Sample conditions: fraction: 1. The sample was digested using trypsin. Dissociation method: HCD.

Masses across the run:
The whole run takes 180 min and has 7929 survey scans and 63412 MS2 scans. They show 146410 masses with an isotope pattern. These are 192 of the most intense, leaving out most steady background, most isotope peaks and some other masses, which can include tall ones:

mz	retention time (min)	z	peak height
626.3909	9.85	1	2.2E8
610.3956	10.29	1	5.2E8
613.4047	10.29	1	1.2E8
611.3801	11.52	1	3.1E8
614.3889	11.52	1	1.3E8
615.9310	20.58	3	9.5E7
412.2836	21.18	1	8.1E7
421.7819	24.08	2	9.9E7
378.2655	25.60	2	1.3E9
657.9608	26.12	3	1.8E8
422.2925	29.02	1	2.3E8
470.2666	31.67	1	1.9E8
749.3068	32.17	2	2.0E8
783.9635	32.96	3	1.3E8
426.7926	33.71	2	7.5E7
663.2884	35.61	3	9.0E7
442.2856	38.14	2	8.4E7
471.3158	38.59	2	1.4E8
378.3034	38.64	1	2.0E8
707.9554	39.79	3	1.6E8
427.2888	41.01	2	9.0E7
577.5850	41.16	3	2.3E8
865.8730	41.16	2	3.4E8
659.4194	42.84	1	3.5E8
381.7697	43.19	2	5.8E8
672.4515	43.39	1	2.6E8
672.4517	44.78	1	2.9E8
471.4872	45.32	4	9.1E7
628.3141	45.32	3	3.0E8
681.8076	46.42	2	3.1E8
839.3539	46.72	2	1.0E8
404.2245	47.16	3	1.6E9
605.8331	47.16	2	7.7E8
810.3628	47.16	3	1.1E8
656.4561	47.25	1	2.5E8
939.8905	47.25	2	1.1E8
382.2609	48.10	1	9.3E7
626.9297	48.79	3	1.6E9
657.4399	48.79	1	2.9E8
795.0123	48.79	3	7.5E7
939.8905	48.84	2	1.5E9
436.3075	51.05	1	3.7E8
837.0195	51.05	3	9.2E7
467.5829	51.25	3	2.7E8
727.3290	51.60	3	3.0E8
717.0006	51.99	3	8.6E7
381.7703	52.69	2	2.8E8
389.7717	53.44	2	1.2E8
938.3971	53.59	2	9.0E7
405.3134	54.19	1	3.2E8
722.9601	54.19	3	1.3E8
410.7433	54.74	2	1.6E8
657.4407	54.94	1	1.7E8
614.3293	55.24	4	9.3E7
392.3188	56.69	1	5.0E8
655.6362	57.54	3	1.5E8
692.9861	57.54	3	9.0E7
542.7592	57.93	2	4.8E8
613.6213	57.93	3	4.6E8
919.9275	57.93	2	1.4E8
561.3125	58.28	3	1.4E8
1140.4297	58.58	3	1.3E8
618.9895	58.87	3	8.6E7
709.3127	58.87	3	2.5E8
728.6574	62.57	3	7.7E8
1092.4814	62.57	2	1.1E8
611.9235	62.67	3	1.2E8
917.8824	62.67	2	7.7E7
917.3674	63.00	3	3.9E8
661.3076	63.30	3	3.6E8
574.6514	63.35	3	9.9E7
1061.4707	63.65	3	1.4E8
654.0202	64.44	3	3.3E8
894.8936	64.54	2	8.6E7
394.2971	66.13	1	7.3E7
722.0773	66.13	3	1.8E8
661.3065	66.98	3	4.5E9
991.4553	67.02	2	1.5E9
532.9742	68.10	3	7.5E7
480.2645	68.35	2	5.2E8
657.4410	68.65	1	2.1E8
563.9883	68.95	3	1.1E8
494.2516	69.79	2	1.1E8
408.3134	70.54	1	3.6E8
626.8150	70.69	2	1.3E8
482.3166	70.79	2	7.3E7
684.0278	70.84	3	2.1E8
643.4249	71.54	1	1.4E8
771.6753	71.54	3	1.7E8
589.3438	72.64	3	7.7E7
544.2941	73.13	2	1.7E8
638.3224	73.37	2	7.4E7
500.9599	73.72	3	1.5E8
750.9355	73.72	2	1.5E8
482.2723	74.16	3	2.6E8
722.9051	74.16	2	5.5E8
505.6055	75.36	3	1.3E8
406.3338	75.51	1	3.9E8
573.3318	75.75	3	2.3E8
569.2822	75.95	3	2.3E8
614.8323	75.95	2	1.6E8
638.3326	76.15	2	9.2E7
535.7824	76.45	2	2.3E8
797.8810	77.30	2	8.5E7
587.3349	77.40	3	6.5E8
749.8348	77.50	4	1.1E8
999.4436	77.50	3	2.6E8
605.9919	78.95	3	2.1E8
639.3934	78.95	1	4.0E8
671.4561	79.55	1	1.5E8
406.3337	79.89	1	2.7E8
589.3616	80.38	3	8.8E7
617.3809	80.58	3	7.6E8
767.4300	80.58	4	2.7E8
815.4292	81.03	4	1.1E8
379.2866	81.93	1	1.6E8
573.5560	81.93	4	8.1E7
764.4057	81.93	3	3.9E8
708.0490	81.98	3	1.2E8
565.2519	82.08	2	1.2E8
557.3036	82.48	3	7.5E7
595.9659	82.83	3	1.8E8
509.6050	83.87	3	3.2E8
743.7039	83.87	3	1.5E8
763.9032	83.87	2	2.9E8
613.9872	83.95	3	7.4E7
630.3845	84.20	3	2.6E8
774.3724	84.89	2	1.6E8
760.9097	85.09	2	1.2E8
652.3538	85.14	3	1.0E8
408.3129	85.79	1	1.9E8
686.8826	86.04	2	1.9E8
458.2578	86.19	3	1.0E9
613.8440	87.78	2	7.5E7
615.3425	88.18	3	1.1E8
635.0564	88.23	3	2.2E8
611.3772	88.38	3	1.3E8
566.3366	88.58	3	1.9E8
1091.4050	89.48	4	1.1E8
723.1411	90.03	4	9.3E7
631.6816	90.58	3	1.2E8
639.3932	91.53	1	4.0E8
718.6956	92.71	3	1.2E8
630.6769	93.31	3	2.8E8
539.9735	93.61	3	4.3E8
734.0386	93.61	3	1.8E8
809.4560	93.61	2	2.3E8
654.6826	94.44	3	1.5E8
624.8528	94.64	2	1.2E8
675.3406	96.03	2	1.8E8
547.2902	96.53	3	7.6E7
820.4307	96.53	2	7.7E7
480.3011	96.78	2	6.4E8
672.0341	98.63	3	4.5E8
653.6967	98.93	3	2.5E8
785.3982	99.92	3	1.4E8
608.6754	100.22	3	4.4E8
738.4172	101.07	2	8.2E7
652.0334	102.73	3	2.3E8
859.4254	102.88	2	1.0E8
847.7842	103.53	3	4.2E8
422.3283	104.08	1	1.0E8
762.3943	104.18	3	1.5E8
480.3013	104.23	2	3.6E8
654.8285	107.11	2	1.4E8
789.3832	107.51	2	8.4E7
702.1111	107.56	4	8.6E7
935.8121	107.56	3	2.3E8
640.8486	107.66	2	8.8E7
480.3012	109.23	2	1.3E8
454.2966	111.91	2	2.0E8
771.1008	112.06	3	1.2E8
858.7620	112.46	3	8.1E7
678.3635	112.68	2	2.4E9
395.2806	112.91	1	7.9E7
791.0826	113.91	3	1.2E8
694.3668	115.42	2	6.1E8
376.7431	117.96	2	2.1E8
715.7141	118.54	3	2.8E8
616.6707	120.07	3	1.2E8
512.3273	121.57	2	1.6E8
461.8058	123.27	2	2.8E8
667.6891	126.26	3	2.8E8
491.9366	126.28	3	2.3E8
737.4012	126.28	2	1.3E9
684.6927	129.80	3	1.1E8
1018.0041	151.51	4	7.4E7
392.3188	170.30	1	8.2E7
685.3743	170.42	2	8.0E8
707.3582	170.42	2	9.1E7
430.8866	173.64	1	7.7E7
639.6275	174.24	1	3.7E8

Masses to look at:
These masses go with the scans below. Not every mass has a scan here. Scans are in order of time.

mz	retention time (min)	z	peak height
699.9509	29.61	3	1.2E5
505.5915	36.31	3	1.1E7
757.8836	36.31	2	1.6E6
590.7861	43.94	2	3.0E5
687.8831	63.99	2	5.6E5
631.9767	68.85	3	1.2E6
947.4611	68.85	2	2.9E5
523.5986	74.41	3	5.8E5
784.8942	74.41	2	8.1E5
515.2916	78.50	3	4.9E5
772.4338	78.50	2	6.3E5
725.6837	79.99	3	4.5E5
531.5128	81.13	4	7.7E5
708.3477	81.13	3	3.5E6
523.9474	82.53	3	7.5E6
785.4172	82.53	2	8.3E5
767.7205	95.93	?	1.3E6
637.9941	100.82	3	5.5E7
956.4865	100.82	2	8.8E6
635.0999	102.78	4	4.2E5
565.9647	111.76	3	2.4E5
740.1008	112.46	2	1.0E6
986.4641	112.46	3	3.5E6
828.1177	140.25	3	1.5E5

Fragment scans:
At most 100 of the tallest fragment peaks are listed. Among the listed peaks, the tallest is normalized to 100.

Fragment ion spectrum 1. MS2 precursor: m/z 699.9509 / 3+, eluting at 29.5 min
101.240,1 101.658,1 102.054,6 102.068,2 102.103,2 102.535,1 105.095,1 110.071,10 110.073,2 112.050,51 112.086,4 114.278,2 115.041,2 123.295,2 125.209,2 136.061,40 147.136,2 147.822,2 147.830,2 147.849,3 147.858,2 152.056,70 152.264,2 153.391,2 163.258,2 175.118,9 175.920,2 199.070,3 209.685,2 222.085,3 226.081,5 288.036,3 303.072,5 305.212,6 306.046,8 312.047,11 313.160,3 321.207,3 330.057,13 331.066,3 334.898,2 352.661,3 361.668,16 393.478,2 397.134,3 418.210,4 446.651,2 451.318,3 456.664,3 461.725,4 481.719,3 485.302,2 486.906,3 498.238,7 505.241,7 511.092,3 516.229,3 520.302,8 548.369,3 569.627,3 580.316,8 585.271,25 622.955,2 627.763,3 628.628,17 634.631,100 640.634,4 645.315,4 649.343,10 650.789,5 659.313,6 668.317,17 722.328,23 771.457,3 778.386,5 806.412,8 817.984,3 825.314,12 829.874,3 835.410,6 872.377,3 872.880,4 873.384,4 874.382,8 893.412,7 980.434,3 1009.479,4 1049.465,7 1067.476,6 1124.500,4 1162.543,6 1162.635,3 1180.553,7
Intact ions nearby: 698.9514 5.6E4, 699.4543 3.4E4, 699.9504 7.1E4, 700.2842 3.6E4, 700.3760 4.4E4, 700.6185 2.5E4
Assignment: [TMTpro]-SQEEDSSLHS[Phospho]NASS[Phospho]R
Estimated confidence: 15%
Could also be: [TMTpro]-SQEEDSSLHSNAS[Phospho]S[Phospho]R [15%]; [TMTpro]-SQEEDSSLHS[Phospho]NAS[Phospho]SR [10%]
Positional isomers that this scan does not fully resolve.
Fragments explained for the leading candidate:
- 175.12: y1
- 520.30: b2
- 649.34: b3
- 778.39: b4
- 893.41: b5
- 1067.48: b7
- 1180.55: b8
- 659.31: b9 2+
- 1049.47: b7-H2O
- 1162.54: b8-H2O
- 829.87: b13-H3PO4 2+
- 102.05: imm E
- 110.07: imm H
- 112.09: imm R-NH3
- 305.21: intact tag

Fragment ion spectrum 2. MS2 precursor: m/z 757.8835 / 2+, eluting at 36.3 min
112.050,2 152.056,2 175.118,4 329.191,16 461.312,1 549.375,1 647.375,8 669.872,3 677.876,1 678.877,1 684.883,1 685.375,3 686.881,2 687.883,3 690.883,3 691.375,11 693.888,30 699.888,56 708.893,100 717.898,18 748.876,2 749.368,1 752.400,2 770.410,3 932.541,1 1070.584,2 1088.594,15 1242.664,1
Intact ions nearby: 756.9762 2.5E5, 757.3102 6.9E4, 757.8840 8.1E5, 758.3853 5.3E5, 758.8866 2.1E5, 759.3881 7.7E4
Assignment: [TMTpro]-RADALTSS[Phospho]PGR
Estimated confidence: 90%
Could also be: [TMTpro]-RADALTS[Phospho]SPGR [10%]
Positional isomers that this scan does not fully resolve.
Fragments explained for the leading candidate:
- 175.12: y1
- 329.19: y3
- 461.31: b1
- 647.38: b3
- 932.54: b6
- 770.41: y8-H3PO4
- 1088.59: b8-H3PO4
- 1242.66: b10-H3PO4
- 708.89: p-H3PO4 2+
- 748.88: p-H2O 2+
- 749.37: p-NH3 2+

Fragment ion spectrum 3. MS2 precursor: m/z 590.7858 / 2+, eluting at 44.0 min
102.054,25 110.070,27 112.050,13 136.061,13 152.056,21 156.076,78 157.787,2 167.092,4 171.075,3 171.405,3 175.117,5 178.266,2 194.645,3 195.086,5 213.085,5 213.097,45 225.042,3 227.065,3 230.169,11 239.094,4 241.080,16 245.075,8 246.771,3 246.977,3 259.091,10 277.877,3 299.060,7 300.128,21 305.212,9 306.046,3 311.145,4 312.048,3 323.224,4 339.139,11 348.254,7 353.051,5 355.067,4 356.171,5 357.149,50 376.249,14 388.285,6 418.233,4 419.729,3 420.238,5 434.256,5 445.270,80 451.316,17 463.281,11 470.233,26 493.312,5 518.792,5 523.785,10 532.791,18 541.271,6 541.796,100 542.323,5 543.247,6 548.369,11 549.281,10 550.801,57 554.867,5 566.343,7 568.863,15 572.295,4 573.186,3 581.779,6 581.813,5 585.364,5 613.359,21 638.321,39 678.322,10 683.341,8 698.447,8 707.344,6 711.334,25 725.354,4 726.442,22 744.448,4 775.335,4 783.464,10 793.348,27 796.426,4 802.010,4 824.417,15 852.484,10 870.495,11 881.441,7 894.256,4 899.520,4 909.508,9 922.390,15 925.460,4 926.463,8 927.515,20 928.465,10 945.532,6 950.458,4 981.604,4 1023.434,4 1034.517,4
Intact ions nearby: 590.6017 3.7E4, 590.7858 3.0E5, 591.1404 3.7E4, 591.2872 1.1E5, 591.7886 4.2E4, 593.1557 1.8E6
Assignment: [TMTpro]-AS[Phospho]PALGSGH
Estimated confidence: 99%
Peaks accounted for:
- 156.08: y1
- 213.10: y2
- 300.13: y3
- 357.15: y4
- 470.23: y5
- 541.27: y6
- 638.32: y7
- 376.25: b1
- 543.25: b2
- 711.33: b4
- 824.42: b5
- 881.44: b6
- 195.09: y2-H2O
- 339.14: y4-H2O
- 707.34: y8-H3PO4
- 445.27: b2-H3PO4
- 542.32: b3-H3PO4
- 613.36: b4-H3PO4
- 726.44: b5-H3PO4
- 783.46: b6-H3PO4
- 870.50: b7-H3PO4
- 950.46: b7-H2O
- 927.52: b8-H3PO4
- 348.25: a1
- 683.34: a4
- 796.43: a5
- 541.80: p-H3PO4 2+
- 581.78: p-H2O 2+
- 110.07: imm H
- 305.21: intact tag

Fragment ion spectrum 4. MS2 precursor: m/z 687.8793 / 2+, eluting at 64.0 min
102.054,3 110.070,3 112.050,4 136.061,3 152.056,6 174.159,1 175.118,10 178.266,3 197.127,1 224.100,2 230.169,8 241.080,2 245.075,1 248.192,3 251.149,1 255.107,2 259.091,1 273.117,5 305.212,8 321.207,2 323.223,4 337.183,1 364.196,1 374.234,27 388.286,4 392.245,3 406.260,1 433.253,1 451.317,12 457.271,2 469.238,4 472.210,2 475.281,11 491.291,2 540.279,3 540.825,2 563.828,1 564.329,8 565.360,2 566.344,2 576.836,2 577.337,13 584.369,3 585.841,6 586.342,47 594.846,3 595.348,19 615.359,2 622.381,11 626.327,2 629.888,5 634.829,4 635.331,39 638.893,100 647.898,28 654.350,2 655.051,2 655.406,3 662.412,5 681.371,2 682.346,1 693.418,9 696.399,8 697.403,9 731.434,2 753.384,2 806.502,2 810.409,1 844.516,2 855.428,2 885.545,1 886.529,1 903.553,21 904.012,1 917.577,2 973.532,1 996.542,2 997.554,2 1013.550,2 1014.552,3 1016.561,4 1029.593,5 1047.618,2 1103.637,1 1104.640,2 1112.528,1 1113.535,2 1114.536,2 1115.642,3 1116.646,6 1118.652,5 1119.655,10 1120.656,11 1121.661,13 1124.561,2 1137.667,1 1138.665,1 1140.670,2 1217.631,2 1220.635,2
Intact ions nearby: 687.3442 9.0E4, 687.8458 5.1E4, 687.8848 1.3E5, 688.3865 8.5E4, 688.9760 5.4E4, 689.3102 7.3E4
Assignment: [TMTpro]-S[Phospho]PLAGNK[TMTpro]
Estimated confidence: 85%
Peaks accounted for:
- 451.32: y1
- 565.36: y2
- 622.38: y3
- 693.42: y4
- 806.50: y5
- 903.55: y6
- 472.21: b1
- 682.35: b3
- 753.38: b4
- 810.41: b5
- 886.53: y6-NH3
- 584.37: b3-H3PO4
- 655.41: b4-H3PO4
- 654.35: a3
- 638.89: p-H3PO4 2+
- 305.21: intact tag

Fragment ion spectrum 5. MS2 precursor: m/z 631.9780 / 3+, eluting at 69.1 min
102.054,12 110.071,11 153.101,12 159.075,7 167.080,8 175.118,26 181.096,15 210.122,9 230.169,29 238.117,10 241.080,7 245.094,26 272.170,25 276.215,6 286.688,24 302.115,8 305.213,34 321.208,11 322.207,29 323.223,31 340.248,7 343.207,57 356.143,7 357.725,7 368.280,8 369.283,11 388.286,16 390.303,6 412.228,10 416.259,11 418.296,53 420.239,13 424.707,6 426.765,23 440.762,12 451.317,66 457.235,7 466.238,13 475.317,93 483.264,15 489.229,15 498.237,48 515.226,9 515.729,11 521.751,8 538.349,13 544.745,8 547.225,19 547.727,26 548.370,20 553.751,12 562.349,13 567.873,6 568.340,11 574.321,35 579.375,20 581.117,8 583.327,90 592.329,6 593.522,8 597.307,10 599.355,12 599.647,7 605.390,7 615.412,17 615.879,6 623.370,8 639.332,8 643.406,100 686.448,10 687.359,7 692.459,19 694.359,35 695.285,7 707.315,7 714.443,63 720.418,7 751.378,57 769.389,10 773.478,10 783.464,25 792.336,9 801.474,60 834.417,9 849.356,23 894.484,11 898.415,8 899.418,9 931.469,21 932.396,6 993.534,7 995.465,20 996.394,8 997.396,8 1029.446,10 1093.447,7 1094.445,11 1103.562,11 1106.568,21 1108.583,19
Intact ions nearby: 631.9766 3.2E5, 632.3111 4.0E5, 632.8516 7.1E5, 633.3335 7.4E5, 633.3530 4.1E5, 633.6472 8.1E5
Assignment: [TMTpro]-LGPAASPM[Oxidation]GPNAS[Phospho]PAR
Estimated confidence: 99%
Peaks accounted for:
- 175.12: y1
- 343.21: y3
- 695.29: y6
- 792.34: y7
- 849.36: y8
- 996.39: y9
- 1093.45: y10
- 547.23: y10 2+
- 418.30: b1
- 475.32: b2
- 643.41: b4
- 714.44: b5
- 801.47: b6
- 412.23: y4-H3PO4
- 483.26: y5-H3PO4
- 597.31: y6-H3PO4
- 694.36: y7-H3PO4
- 751.38: y8-H3PO4
- 898.42: y9-H3PO4
- 932.40: y9-CH4SO
- 995.47: y10-H3PO4
- 1029.45: y10-CH4SO
- 498.24: y10-H3PO4 2+
- 515.23: y10-CH4SO 2+
- 783.46: b6-H2O
- 390.30: a1
- 615.41: a4
- 686.45: a5
- 773.48: a6
- 159.08: AS internal
- 245.09: PM[Oxidation] internal
- 302.12: PM[Oxidation]G internal
- 305.21: intact tag
- 515.73: y10-CH4SO 2+ isotope
- 997.40: y9 isotope

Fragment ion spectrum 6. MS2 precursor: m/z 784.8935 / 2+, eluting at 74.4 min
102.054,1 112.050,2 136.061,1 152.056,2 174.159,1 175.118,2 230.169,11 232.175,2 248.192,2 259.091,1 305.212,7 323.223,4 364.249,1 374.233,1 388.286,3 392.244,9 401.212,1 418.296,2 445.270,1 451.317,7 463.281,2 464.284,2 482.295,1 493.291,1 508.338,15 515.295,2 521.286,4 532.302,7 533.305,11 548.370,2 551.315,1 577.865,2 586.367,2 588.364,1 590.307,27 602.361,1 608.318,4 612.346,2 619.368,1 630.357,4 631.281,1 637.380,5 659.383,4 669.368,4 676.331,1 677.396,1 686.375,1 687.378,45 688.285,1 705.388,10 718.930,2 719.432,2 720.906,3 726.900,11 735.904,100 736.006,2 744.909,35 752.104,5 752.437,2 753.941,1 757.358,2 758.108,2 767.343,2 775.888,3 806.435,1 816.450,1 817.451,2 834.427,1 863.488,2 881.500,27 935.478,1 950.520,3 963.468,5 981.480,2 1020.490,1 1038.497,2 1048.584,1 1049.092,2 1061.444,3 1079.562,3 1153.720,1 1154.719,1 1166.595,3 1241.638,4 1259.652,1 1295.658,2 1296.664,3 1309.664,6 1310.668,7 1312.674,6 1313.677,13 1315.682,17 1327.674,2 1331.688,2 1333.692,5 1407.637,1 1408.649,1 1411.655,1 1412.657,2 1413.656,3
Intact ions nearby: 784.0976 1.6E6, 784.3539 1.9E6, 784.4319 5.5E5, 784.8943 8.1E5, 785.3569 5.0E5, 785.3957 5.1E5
Assignment: [TMTpro]-SES[Phospho]PFEGK[TMTpro]
Estimated confidence: 99%
Peaks accounted for:
- 451.32: y1
- 508.34: y2
- 637.38: y3
- 881.50: y5
- 392.24: b1
- 521.29: b2
- 688.29: b3
- 1061.44: b6
- 619.37: y3-H2O
- 863.49: y5-H2O
- 950.52: y6-H3PO4
- 1079.56: y7-H3PO4
- 590.31: b3-H3PO4
- 834.43: b5-H3PO4
- 963.47: b6-H3PO4
- 1020.49: b7-H3PO4
- 364.25: a1
- 493.29: a2
- 735.90: p-H3PO4 2+
- 775.89: p-H2O 2+
- 102.05: imm E
- 305.21: intact tag

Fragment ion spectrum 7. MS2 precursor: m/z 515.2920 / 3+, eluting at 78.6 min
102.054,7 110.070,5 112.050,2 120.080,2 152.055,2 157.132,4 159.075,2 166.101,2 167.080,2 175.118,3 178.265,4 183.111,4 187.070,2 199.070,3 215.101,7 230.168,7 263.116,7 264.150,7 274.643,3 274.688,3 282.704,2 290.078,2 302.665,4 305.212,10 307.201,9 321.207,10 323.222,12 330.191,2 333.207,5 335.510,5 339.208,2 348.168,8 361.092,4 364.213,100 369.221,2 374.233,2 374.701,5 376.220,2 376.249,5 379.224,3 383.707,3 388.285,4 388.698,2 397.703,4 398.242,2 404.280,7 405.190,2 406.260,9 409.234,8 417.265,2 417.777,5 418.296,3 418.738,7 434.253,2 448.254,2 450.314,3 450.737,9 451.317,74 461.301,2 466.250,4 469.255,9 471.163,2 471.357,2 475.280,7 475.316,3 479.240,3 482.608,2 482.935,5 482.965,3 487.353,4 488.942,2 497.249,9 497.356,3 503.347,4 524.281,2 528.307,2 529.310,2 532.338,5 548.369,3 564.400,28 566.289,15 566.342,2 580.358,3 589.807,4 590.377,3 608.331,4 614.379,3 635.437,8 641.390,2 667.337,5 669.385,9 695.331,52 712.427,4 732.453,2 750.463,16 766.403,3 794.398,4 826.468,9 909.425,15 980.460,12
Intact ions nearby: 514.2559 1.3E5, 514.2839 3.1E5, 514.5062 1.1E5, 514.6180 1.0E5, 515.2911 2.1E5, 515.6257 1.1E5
Assignment: [TMTpro]-TC[Carbamidomethyl]EVDALK[TMTpro]
Estimated confidence: 99%
Peaks accounted for:
- 451.32: y1
- 564.40: y2
- 282.70: y2 2+
- 635.44: y3
- 750.46: y4
- 406.26: b1
- 566.29: b2
- 695.33: b3
- 794.40: b4
- 909.43: b5
- 980.46: b6
- 732.45: y4-H2O
- 667.34: a3
- 766.40: a4
- 102.05: imm E
- 305.21: intact tag

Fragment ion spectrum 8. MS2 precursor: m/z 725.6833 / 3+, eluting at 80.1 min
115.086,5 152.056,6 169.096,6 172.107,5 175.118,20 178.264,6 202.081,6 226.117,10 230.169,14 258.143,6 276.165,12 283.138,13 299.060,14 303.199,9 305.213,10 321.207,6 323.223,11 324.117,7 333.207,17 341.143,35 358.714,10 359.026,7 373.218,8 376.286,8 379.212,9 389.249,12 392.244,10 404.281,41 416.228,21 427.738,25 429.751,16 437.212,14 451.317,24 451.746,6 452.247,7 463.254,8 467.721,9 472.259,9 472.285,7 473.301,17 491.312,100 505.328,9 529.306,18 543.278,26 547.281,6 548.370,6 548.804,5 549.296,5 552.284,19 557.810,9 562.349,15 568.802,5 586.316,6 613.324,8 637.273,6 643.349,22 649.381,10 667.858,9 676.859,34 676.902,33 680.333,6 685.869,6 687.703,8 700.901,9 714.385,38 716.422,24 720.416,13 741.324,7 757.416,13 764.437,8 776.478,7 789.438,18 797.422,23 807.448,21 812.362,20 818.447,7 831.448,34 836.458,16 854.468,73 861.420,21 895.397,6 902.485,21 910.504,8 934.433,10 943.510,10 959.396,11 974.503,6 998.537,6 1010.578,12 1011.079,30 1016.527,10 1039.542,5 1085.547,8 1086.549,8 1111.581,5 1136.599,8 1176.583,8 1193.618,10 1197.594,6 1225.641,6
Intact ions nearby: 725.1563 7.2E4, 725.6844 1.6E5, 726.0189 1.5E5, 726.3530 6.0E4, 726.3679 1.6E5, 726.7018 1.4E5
Assignment: [TMTpro]-VSPQDANSLM[Oxidation]ANGT[Phospho]LTR
Estimated confidence: 95%
Peaks accounted for:
- 175.12: y1
- 276.17: y2
- 389.25: y3
- 741.32: y6
- 812.36: y7
- 959.40: y8
- 404.28: b1
- 491.31: b2
- 716.42: b4
- 831.45: b5
- 902.49: b6
- 1016.53: b7
- 472.29: y4-H3PO4
- 529.31: y5-H3PO4
- 643.35: y6-H3PO4
- 714.39: y7-H3PO4
- 861.42: y8-H3PO4
- 895.40: y8-CH4SO
- 974.50: y9-H3PO4
- 473.30: b2-H2O
- 1085.55: b8-H2O
- 376.29: a1
- 341.14: PQD internal
- 305.21: intact tag
- 1086.55: b8-H2O isotope

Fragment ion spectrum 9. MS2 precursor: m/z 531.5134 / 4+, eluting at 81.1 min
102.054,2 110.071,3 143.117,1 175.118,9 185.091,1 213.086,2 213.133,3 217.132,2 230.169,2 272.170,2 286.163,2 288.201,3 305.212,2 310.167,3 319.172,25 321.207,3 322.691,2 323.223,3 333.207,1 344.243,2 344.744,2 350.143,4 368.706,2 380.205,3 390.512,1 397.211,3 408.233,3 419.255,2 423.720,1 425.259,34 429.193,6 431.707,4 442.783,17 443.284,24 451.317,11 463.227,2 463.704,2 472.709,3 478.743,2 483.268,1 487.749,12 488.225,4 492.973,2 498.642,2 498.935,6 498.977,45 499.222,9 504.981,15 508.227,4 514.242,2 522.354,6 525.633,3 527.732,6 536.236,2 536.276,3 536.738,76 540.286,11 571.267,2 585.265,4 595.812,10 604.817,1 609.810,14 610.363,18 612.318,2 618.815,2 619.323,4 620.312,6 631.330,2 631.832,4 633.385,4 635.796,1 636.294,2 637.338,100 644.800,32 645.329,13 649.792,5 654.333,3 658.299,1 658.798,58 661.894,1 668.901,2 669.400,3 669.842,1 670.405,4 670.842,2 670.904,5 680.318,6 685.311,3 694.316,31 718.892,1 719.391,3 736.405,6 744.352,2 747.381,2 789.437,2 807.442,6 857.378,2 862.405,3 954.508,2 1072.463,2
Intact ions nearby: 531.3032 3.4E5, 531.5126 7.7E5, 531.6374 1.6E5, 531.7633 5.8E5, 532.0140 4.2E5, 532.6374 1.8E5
Assignment: [TMTpro]-RNS[Phospho]DSAGPFAVPDHLR
Estimated confidence: 95%
Peaks accounted for:
- 175.12: y1
- 288.20: y2
- 425.26: y3
- 213.13: y3 2+
- 540.29: y4
- 637.34: y5
- 319.17: y5 2+
- 736.41: y6
- 368.71: y6 2+
- 807.44: y7
- 954.51: y8
- 857.38: b4
- 429.19: b4 2+
- 472.71: b5 2+
- 508.23: b6 2+
- 1072.46: b7
- 536.74: b7 2+
- 585.27: b8 2+
- 658.80: b9 2+
- 694.32: b10 2+
- 408.23: y3-NH3
- 619.32: y5-H2O
- 620.31: y5-NH3
- 310.17: y5-H2O 2+
- 789.44: y7-H2O
- 322.69: b3-H3PO4 2+
- 380.21: b4-H3PO4 2+
- 423.72: b5-H3PO4 2+
- 463.70: b5-H2O 2+
- 499.22: b6-H2O 2+
- 487.75: b7-H3PO4 2+
- 527.73: b7-H2O 2+
- 536.28: b8-H3PO4 2+
- 609.81: b9-H3PO4 2+
- 649.79: b9-H2O 2+
- 645.33: b10-H3PO4 2+
- 685.31: b10-H2O 2+
- 185.09: PD-CO internal
- 213.09: PD internal
- 350.14: PDH internal
- 463.23: PDHL internal
- 110.07: imm H
- 305.21: intact tag

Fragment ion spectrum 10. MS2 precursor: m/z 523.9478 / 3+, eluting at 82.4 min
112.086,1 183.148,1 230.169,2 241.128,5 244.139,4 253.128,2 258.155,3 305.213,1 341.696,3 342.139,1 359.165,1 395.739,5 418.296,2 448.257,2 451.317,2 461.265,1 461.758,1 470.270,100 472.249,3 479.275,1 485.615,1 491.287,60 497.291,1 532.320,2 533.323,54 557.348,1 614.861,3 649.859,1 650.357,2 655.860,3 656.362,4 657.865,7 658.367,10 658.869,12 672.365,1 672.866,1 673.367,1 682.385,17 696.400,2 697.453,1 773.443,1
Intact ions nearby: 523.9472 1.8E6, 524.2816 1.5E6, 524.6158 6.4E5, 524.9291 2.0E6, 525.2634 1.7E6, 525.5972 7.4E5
Assignment: [TMTpro]-LDTRPILDS[Phospho]R
Estimated confidence: 99%
Peaks accounted for:
- 418.30: b1
- 533.32: b2
- 395.74: b4 2+
- 557.35: b7 2+
- 614.86: b8 2+
- 244.14: y2-H3PO4
- 359.17: y3-H3PO4
- 472.25: y4-H3PO4
- 682.39: y6-H3PO4
- 341.70: y6-H3PO4 2+
- 470.27: y8-H3PO4 2+
- 773.44: b4-NH3
- 491.29: p-H3PO4 3+
- 258.16: TR internal
- 112.09: imm R-NH3
- 305.21: intact tag

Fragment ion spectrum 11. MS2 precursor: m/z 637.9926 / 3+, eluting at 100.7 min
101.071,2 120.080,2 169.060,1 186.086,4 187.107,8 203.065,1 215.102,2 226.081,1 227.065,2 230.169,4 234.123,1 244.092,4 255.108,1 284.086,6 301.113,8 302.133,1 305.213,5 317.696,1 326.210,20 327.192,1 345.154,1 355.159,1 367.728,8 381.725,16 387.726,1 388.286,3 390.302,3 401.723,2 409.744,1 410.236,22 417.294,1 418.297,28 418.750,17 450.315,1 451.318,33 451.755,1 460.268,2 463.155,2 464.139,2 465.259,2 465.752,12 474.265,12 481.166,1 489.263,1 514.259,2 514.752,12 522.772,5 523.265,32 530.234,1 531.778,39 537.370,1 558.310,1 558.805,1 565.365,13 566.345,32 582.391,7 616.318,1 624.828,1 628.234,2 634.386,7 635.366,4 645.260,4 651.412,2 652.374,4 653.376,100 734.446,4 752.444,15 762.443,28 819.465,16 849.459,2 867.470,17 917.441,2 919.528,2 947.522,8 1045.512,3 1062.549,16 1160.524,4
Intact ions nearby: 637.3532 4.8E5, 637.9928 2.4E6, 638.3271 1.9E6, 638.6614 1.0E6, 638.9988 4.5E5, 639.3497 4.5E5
Assignment: [TMTpro]-LFS[Phospho]QGQDVSDK[TMTpro]
Estimated confidence: 99%
Peaks accounted for:
- 451.32: y1
- 566.35: y2
- 653.38: y3
- 327.19: y3 2+
- 752.44: y4
- 867.47: y5
- 418.30: b1
- 565.37: b2
- 917.44: b5
- 1160.52: b7
- 635.37: y3-H2O
- 849.46: y5-H2O
- 489.26: y6-H2O 2+
- 634.39: b3-H3PO4
- 762.44: b4-H3PO4
- 819.47: b5-H3PO4
- 947.52: b6-H3PO4
- 1062.55: b7-H3PO4
- 390.30: a1
- 537.37: a2
- 186.09: QG internal
- 187.11: VS internal
- 203.07: SD internal
- 215.10: DV internal
- 244.09: QD internal
- 301.11: GQD internal
- 302.13: DVS internal
- 101.07: imm Q
- 120.08: imm F
- 305.21: intact tag

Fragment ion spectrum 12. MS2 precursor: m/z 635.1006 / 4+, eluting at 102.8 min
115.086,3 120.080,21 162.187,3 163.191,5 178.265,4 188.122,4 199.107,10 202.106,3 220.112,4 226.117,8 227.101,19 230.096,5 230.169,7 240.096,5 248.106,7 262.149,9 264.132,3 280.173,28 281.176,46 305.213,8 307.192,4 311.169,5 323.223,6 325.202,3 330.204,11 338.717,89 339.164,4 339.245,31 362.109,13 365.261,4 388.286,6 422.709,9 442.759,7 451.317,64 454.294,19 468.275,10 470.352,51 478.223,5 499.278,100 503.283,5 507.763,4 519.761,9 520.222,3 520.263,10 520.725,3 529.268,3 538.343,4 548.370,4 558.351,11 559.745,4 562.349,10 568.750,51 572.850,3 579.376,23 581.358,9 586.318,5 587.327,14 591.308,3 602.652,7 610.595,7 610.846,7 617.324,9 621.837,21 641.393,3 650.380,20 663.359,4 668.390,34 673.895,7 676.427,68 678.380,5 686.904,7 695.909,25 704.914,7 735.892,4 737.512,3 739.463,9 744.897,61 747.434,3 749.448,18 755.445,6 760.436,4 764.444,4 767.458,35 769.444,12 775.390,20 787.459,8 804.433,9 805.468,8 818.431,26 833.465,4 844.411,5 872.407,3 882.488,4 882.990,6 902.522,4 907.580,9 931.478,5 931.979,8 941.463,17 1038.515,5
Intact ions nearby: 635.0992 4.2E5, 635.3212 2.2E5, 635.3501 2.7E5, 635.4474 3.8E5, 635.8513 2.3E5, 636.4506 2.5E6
Assignment: [TMTpro]-K[TMTpro]TS[Phospho]PASLDFPEPQK[TMTpro]
Estimated confidence: 90%
Could also be: [TMTpro]-K[TMTpro]T[Phospho]SPASLDFPEPQK[TMTpro] [10%]
Positional isomers that this scan does not fully resolve.
Fragments explained for the leading candidate:
- 451.32: y1
- 579.38: y2
- 676.43: y3
- 338.72: y3 2+
- 805.47: y4
- 902.52: y5
- 737.51: b1
- 503.28: b3 2+
- 587.33: b5 2+
- 744.90: b8 2+
- 818.43: b9 2+
- 931.48: b11 2+
- 562.35: y2-NH3
- 330.20: y3-NH3 2+
- 787.46: y4-H2O
- 442.76: y5-H2O 2+
- 907.58: b3-H3PO4
- 454.29: b3-H3PO4 2+
- 538.34: b5-H3PO4 2+
- 621.84: b6-H2O 2+
- 678.38: b7-H2O 2+
- 695.91: b8-H3PO4 2+
- 735.89: b8-H2O 2+
- 769.44: b9-H3PO4 2+
- 882.49: b11-H3PO4 2+
- 120.08: imm F
- 305.21: intact tag
- 882.99: b11-H3PO4 2+ isotope
- 931.98: b11 2+ isotope

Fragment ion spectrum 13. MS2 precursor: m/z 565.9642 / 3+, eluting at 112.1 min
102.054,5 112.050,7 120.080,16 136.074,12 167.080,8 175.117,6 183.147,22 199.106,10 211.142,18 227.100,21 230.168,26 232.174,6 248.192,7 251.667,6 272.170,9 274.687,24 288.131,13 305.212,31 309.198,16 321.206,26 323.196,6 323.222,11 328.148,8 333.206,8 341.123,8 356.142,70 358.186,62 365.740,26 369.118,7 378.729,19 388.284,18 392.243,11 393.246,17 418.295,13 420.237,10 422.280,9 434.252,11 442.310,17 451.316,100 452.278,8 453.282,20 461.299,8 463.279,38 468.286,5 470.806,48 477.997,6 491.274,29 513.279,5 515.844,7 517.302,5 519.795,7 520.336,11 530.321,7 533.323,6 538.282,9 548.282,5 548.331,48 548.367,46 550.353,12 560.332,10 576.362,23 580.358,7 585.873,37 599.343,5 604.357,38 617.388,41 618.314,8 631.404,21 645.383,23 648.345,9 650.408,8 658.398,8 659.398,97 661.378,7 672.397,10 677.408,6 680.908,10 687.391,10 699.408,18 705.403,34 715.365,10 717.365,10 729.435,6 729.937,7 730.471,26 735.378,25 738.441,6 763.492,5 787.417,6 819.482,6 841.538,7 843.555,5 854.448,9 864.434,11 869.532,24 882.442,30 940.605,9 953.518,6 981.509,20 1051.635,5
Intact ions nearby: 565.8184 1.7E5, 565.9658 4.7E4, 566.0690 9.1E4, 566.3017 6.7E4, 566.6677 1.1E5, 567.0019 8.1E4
Assignment: [TMTpro]-DIDSFVPS[Phospho]K[TMTpro]
Estimated confidence: 99%
Peaks accounted for:
- 451.32: y1
- 618.31: y2
- 715.37: y3
- 358.19: y3 2+
- 420.24: b1
- 533.32: b2
- 648.35: b3
- 735.38: b4
- 882.44: b5
- 981.51: b6
- 520.34: y2-H3PO4
- 617.39: y3-H3PO4
- 309.20: y3-H3PO4 2+
- 717.37: b4-H2O
- 864.43: b5-H2O
- 392.24: a1
- 854.45: a5
- 953.52: a6
- 120.08: imm F
- 305.21: intact tag

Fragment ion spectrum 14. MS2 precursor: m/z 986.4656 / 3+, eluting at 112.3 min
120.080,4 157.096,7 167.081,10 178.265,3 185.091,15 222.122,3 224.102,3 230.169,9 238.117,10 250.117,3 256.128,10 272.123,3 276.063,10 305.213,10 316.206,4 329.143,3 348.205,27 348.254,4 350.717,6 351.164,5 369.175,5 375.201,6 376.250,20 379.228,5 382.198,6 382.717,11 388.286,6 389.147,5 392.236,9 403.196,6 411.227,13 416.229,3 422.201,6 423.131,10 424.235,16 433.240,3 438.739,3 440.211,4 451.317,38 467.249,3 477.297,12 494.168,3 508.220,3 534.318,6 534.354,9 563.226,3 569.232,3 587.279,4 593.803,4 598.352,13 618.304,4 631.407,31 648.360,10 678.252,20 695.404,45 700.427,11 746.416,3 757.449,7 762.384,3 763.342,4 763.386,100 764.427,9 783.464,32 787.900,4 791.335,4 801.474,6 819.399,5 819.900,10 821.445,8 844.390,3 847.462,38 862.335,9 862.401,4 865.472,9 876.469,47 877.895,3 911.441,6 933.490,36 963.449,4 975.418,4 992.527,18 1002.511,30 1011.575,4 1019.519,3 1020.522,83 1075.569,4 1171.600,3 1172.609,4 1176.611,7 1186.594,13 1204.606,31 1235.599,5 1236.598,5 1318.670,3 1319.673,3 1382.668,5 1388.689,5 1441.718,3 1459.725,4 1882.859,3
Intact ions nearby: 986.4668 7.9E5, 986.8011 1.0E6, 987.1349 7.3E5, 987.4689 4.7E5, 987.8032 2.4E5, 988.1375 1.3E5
Assignment: [TMTpro]-ATGNDIGSPSPSAFC[Carbamidomethyl]DLTS[Phospho]PM[Oxidation]K[TMTpro]
Estimated confidence: 99%
Peaks accounted for:
- 451.32: y1
- 598.35: y2
- 695.40: y3
- 348.21: y3 2+
- 862.40: y4
- 963.45: y5
- 376.25: b1
- 477.30: b2
- 534.32: b3
- 648.36: b4
- 763.39: b5
- 876.47: b6
- 933.49: b7
- 1020.52: b8
- 1204.61: b10
- 1388.69: b12
- 1459.73: b13
- 534.35: y2-CH4SO
- 631.41: y3-CH4SO
- 316.21: y3-CH4SO 2+
- 764.43: y4-H3PO4
- 844.39: y4-H2O
- 382.72: y4-H3PO4 2+
- 865.47: y5-H3PO4
- 433.24: y5-H3PO4 2+
- 587.28: y7-H2O 2+
- 1002.51: b8-H2O
- 1186.59: b10-H2O
- 1441.72: b13-H2O
- 348.25: a1
- 992.53: a8
- 1176.61: a10
- 157.10: SP-CO internal
- 167.08: SP-H2O internal
- 185.09: SP internal
- 238.12: PSA-H2O internal
- 256.13: PSA internal
- 272.12: SPS internal
- 276.06: C[Carbamidomethyl]D internal
- 329.14: GSPS internal
- 369.18: SPSP internal
- 389.15: C[Carbamidomethyl]DL internal
- 403.20: PSAF internal
- 423.13: FC[Carbamidomethyl]D internal
- 440.21: PSPSA internal
- 494.17: AFC[Carbamidomethyl]D internal
- 563.23: PSAFC[Carbamidomethyl] internal
- 678.25: PSAFC[Carbamidomethyl]D internal
- 120.08: imm F
- 305.21: intact tag

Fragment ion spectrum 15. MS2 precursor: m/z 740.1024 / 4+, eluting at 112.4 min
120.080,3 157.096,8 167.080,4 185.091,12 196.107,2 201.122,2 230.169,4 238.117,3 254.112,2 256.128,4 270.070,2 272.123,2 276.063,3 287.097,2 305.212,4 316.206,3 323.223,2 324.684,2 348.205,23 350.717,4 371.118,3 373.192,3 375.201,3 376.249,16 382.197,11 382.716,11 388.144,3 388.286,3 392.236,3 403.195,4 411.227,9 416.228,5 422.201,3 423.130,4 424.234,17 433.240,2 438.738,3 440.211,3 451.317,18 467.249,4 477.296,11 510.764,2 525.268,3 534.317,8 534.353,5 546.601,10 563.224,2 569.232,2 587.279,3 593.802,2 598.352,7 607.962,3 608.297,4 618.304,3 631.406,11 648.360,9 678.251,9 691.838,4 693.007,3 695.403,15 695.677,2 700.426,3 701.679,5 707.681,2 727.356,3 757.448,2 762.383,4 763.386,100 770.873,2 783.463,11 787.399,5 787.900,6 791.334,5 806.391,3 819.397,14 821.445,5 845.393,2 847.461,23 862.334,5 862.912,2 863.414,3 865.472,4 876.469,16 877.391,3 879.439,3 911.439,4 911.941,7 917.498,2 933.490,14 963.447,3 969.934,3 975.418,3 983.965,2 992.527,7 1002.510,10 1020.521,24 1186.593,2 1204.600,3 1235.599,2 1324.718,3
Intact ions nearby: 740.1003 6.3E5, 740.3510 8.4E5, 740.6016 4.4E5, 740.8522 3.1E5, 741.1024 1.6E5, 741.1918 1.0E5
Same neutral mass as scan 14, in a different charge state and at about the same time. Shared peaks include scan 14's b7, b8, b10, y1, y2, y3, y3 2+ and y5.
Assignment: [TMTpro]-ATGNDIGSPSPSAFC[Carbamidomethyl]DLTS[Phospho]PM[Oxidation]K[TMTpro]
Estimated confidence: 98%
Peaks accounted for:
- 451.32: y1
- 598.35: y2
- 695.40: y3
- 348.21: y3 2+
- 963.45: y5
- 877.39: y12 2+
- 376.25: b1
- 477.30: b2
- 534.32: b3
- 648.36: b4
- 763.39: b5
- 876.47: b6
- 933.49: b7
- 1020.52: b8
- 1204.60: b10
- 534.35: y2-CH4SO
- 631.41: y3-CH4SO
- 316.21: y3-CH4SO 2+
- 382.72: y4-H3PO4 2+
- 865.47: y5-H3PO4
- 433.24: y5-H3PO4 2+
- 587.28: y7-H2O 2+
- 845.39: y12-CH4SO 2+
- 1002.51: b8-H2O
- 1186.59: b10-H2O
- 992.53: a8
- 157.10: SP-CO internal
- 167.08: SP-H2O internal
- 185.09: SP internal
- 238.12: PSA-H2O internal
- 254.11: SPS-H2O internal
- 256.13: PSA internal
- 272.12: SPS internal
- 276.06: C[Carbamidomethyl]D internal
- 287.10: GND internal
- 388.14: TGND internal
- 403.20: PSAF internal
- 423.13: FC[Carbamidomethyl]D internal
- 440.21: PSPSA internal
- 563.22: PSAFC[Carbamidomethyl] internal
- 678.25: PSAFC[Carbamidomethyl]D internal
- 120.08: imm F
- 305.21: intact tag

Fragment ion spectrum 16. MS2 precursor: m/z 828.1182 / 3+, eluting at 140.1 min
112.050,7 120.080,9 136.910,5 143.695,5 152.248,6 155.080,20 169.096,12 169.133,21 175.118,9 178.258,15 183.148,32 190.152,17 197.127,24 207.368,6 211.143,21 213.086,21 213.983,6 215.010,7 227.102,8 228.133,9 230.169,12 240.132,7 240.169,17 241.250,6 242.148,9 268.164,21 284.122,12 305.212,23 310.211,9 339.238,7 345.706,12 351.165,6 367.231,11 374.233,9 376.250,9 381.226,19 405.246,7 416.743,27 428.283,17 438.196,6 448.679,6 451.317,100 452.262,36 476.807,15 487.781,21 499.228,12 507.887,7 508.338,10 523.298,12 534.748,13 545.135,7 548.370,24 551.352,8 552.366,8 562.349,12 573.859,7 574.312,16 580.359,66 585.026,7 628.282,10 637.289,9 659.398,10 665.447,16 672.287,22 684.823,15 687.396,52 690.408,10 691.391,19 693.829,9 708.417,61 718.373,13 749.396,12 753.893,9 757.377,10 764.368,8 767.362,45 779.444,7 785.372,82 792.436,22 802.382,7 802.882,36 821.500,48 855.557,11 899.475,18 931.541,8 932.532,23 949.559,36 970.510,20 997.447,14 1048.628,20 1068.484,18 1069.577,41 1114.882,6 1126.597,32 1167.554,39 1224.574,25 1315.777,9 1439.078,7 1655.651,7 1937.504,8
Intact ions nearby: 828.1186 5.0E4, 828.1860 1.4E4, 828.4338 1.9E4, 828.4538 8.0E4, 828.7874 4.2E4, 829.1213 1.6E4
Assignment: [TMTpro]-S[Phospho]AELPDAVGPIVQLQEK[TMTpro]
Estimated confidence: 90%
Peaks accounted for:
- 451.32: y1
- 580.36: y2
- 708.42: y3
- 821.50: y4
- 949.56: y5
- 1048.63: y6
- 1315.78: y9
- 672.29: b3
- 785.37: b4
- 997.45: b6
- 1068.48: b7
- 1167.55: b8
- 1224.57: b9
- 562.35: y2-H2O
- 690.41: y3-H2O
- 691.39: y3-NH3
- 345.71: y3-H2O 2+
- 931.54: y5-H2O
- 932.53: y5-NH3
- 574.31: b3-H3PO4
- 687.40: b4-H3PO4
- 767.36: b4-H2O
- 899.48: b6-H3PO4
- 970.51: b7-H3PO4
- 1069.58: b8-H3PO4
- 1126.60: b9-H3PO4
- 757.38: a4
- 155.08: GP internal
- 183.15: LP-CO internal
- 211.14: LP internal
- 213.09: PD internal
- 228.13: VQ internal
- 242.15: QL internal
- 268.16: GPI internal
- 284.12: PDA internal
- 310.21: PIV internal
- 367.23: VGPI internal
- 551.35: PIVQL internal
- 305.21: intact tag

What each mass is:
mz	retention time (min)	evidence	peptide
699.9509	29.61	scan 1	[TMTpro]-SQEEDSSLHS[Phospho]NASS[Phospho]R (only a guess)
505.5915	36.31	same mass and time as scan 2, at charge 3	[TMTpro]-RADALTSS[Phospho]PGR (site uncertain)
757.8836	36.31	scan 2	[TMTpro]-RADALTSS[Phospho]PGR (site uncertain)
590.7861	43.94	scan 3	[TMTpro]-AS[Phospho]PALGSGH
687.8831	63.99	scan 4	[TMTpro]-S[Phospho]PLAGNK[TMTpro]
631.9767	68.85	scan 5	[TMTpro]-LGPAASPM[Oxidation]GPNAS[Phospho]PAR
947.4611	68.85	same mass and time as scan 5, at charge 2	[TMTpro]-LGPAASPM[Oxidation]GPNAS[Phospho]PAR
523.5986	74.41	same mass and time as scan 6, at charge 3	[TMTpro]-SES[Phospho]PFEGK[TMTpro]
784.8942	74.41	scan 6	[TMTpro]-SES[Phospho]PFEGK[TMTpro]
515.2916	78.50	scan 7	[TMTpro]-TC[Carbamidomethyl]EVDALK[TMTpro]
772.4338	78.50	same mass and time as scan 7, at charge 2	[TMTpro]-TC[Carbamidomethyl]EVDALK[TMTpro]
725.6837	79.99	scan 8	[TMTpro]-VSPQDANSLM[Oxidation]ANGT[Phospho]LTR
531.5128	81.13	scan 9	[TMTpro]-RNS[Phospho]DSAGPFAVPDHLR
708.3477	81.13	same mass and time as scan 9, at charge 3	[TMTpro]-RNS[Phospho]DSAGPFAVPDHLR
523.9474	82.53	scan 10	[TMTpro]-LDTRPILDS[Phospho]R
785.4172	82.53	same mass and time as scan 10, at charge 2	[TMTpro]-LDTRPILDS[Phospho]R
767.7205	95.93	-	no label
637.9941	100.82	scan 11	[TMTpro]-LFS[Phospho]QGQDVSDK[TMTpro]
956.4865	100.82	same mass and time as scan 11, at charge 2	[TMTpro]-LFS[Phospho]QGQDVSDK[TMTpro]
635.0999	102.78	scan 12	[TMTpro]-K[TMTpro]TS[Phospho]PASLDFPEPQK[TMTpro] (site uncertain)
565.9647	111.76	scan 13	[TMTpro]-DIDSFVPS[Phospho]K[TMTpro]
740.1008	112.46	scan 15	[TMTpro]-ATGNDIGSPSPSAFC[Carbamidomethyl]DLTS[Phospho]PM[Oxidation]K[TMTpro]
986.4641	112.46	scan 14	[TMTpro]-ATGNDIGSPSPSAFC[Carbamidomethyl]DLTS[Phospho]PM[Oxidation]K[TMTpro]
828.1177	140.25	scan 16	[TMTpro]-S[Phospho]AELPDAVGPIVQLQEK[TMTpro]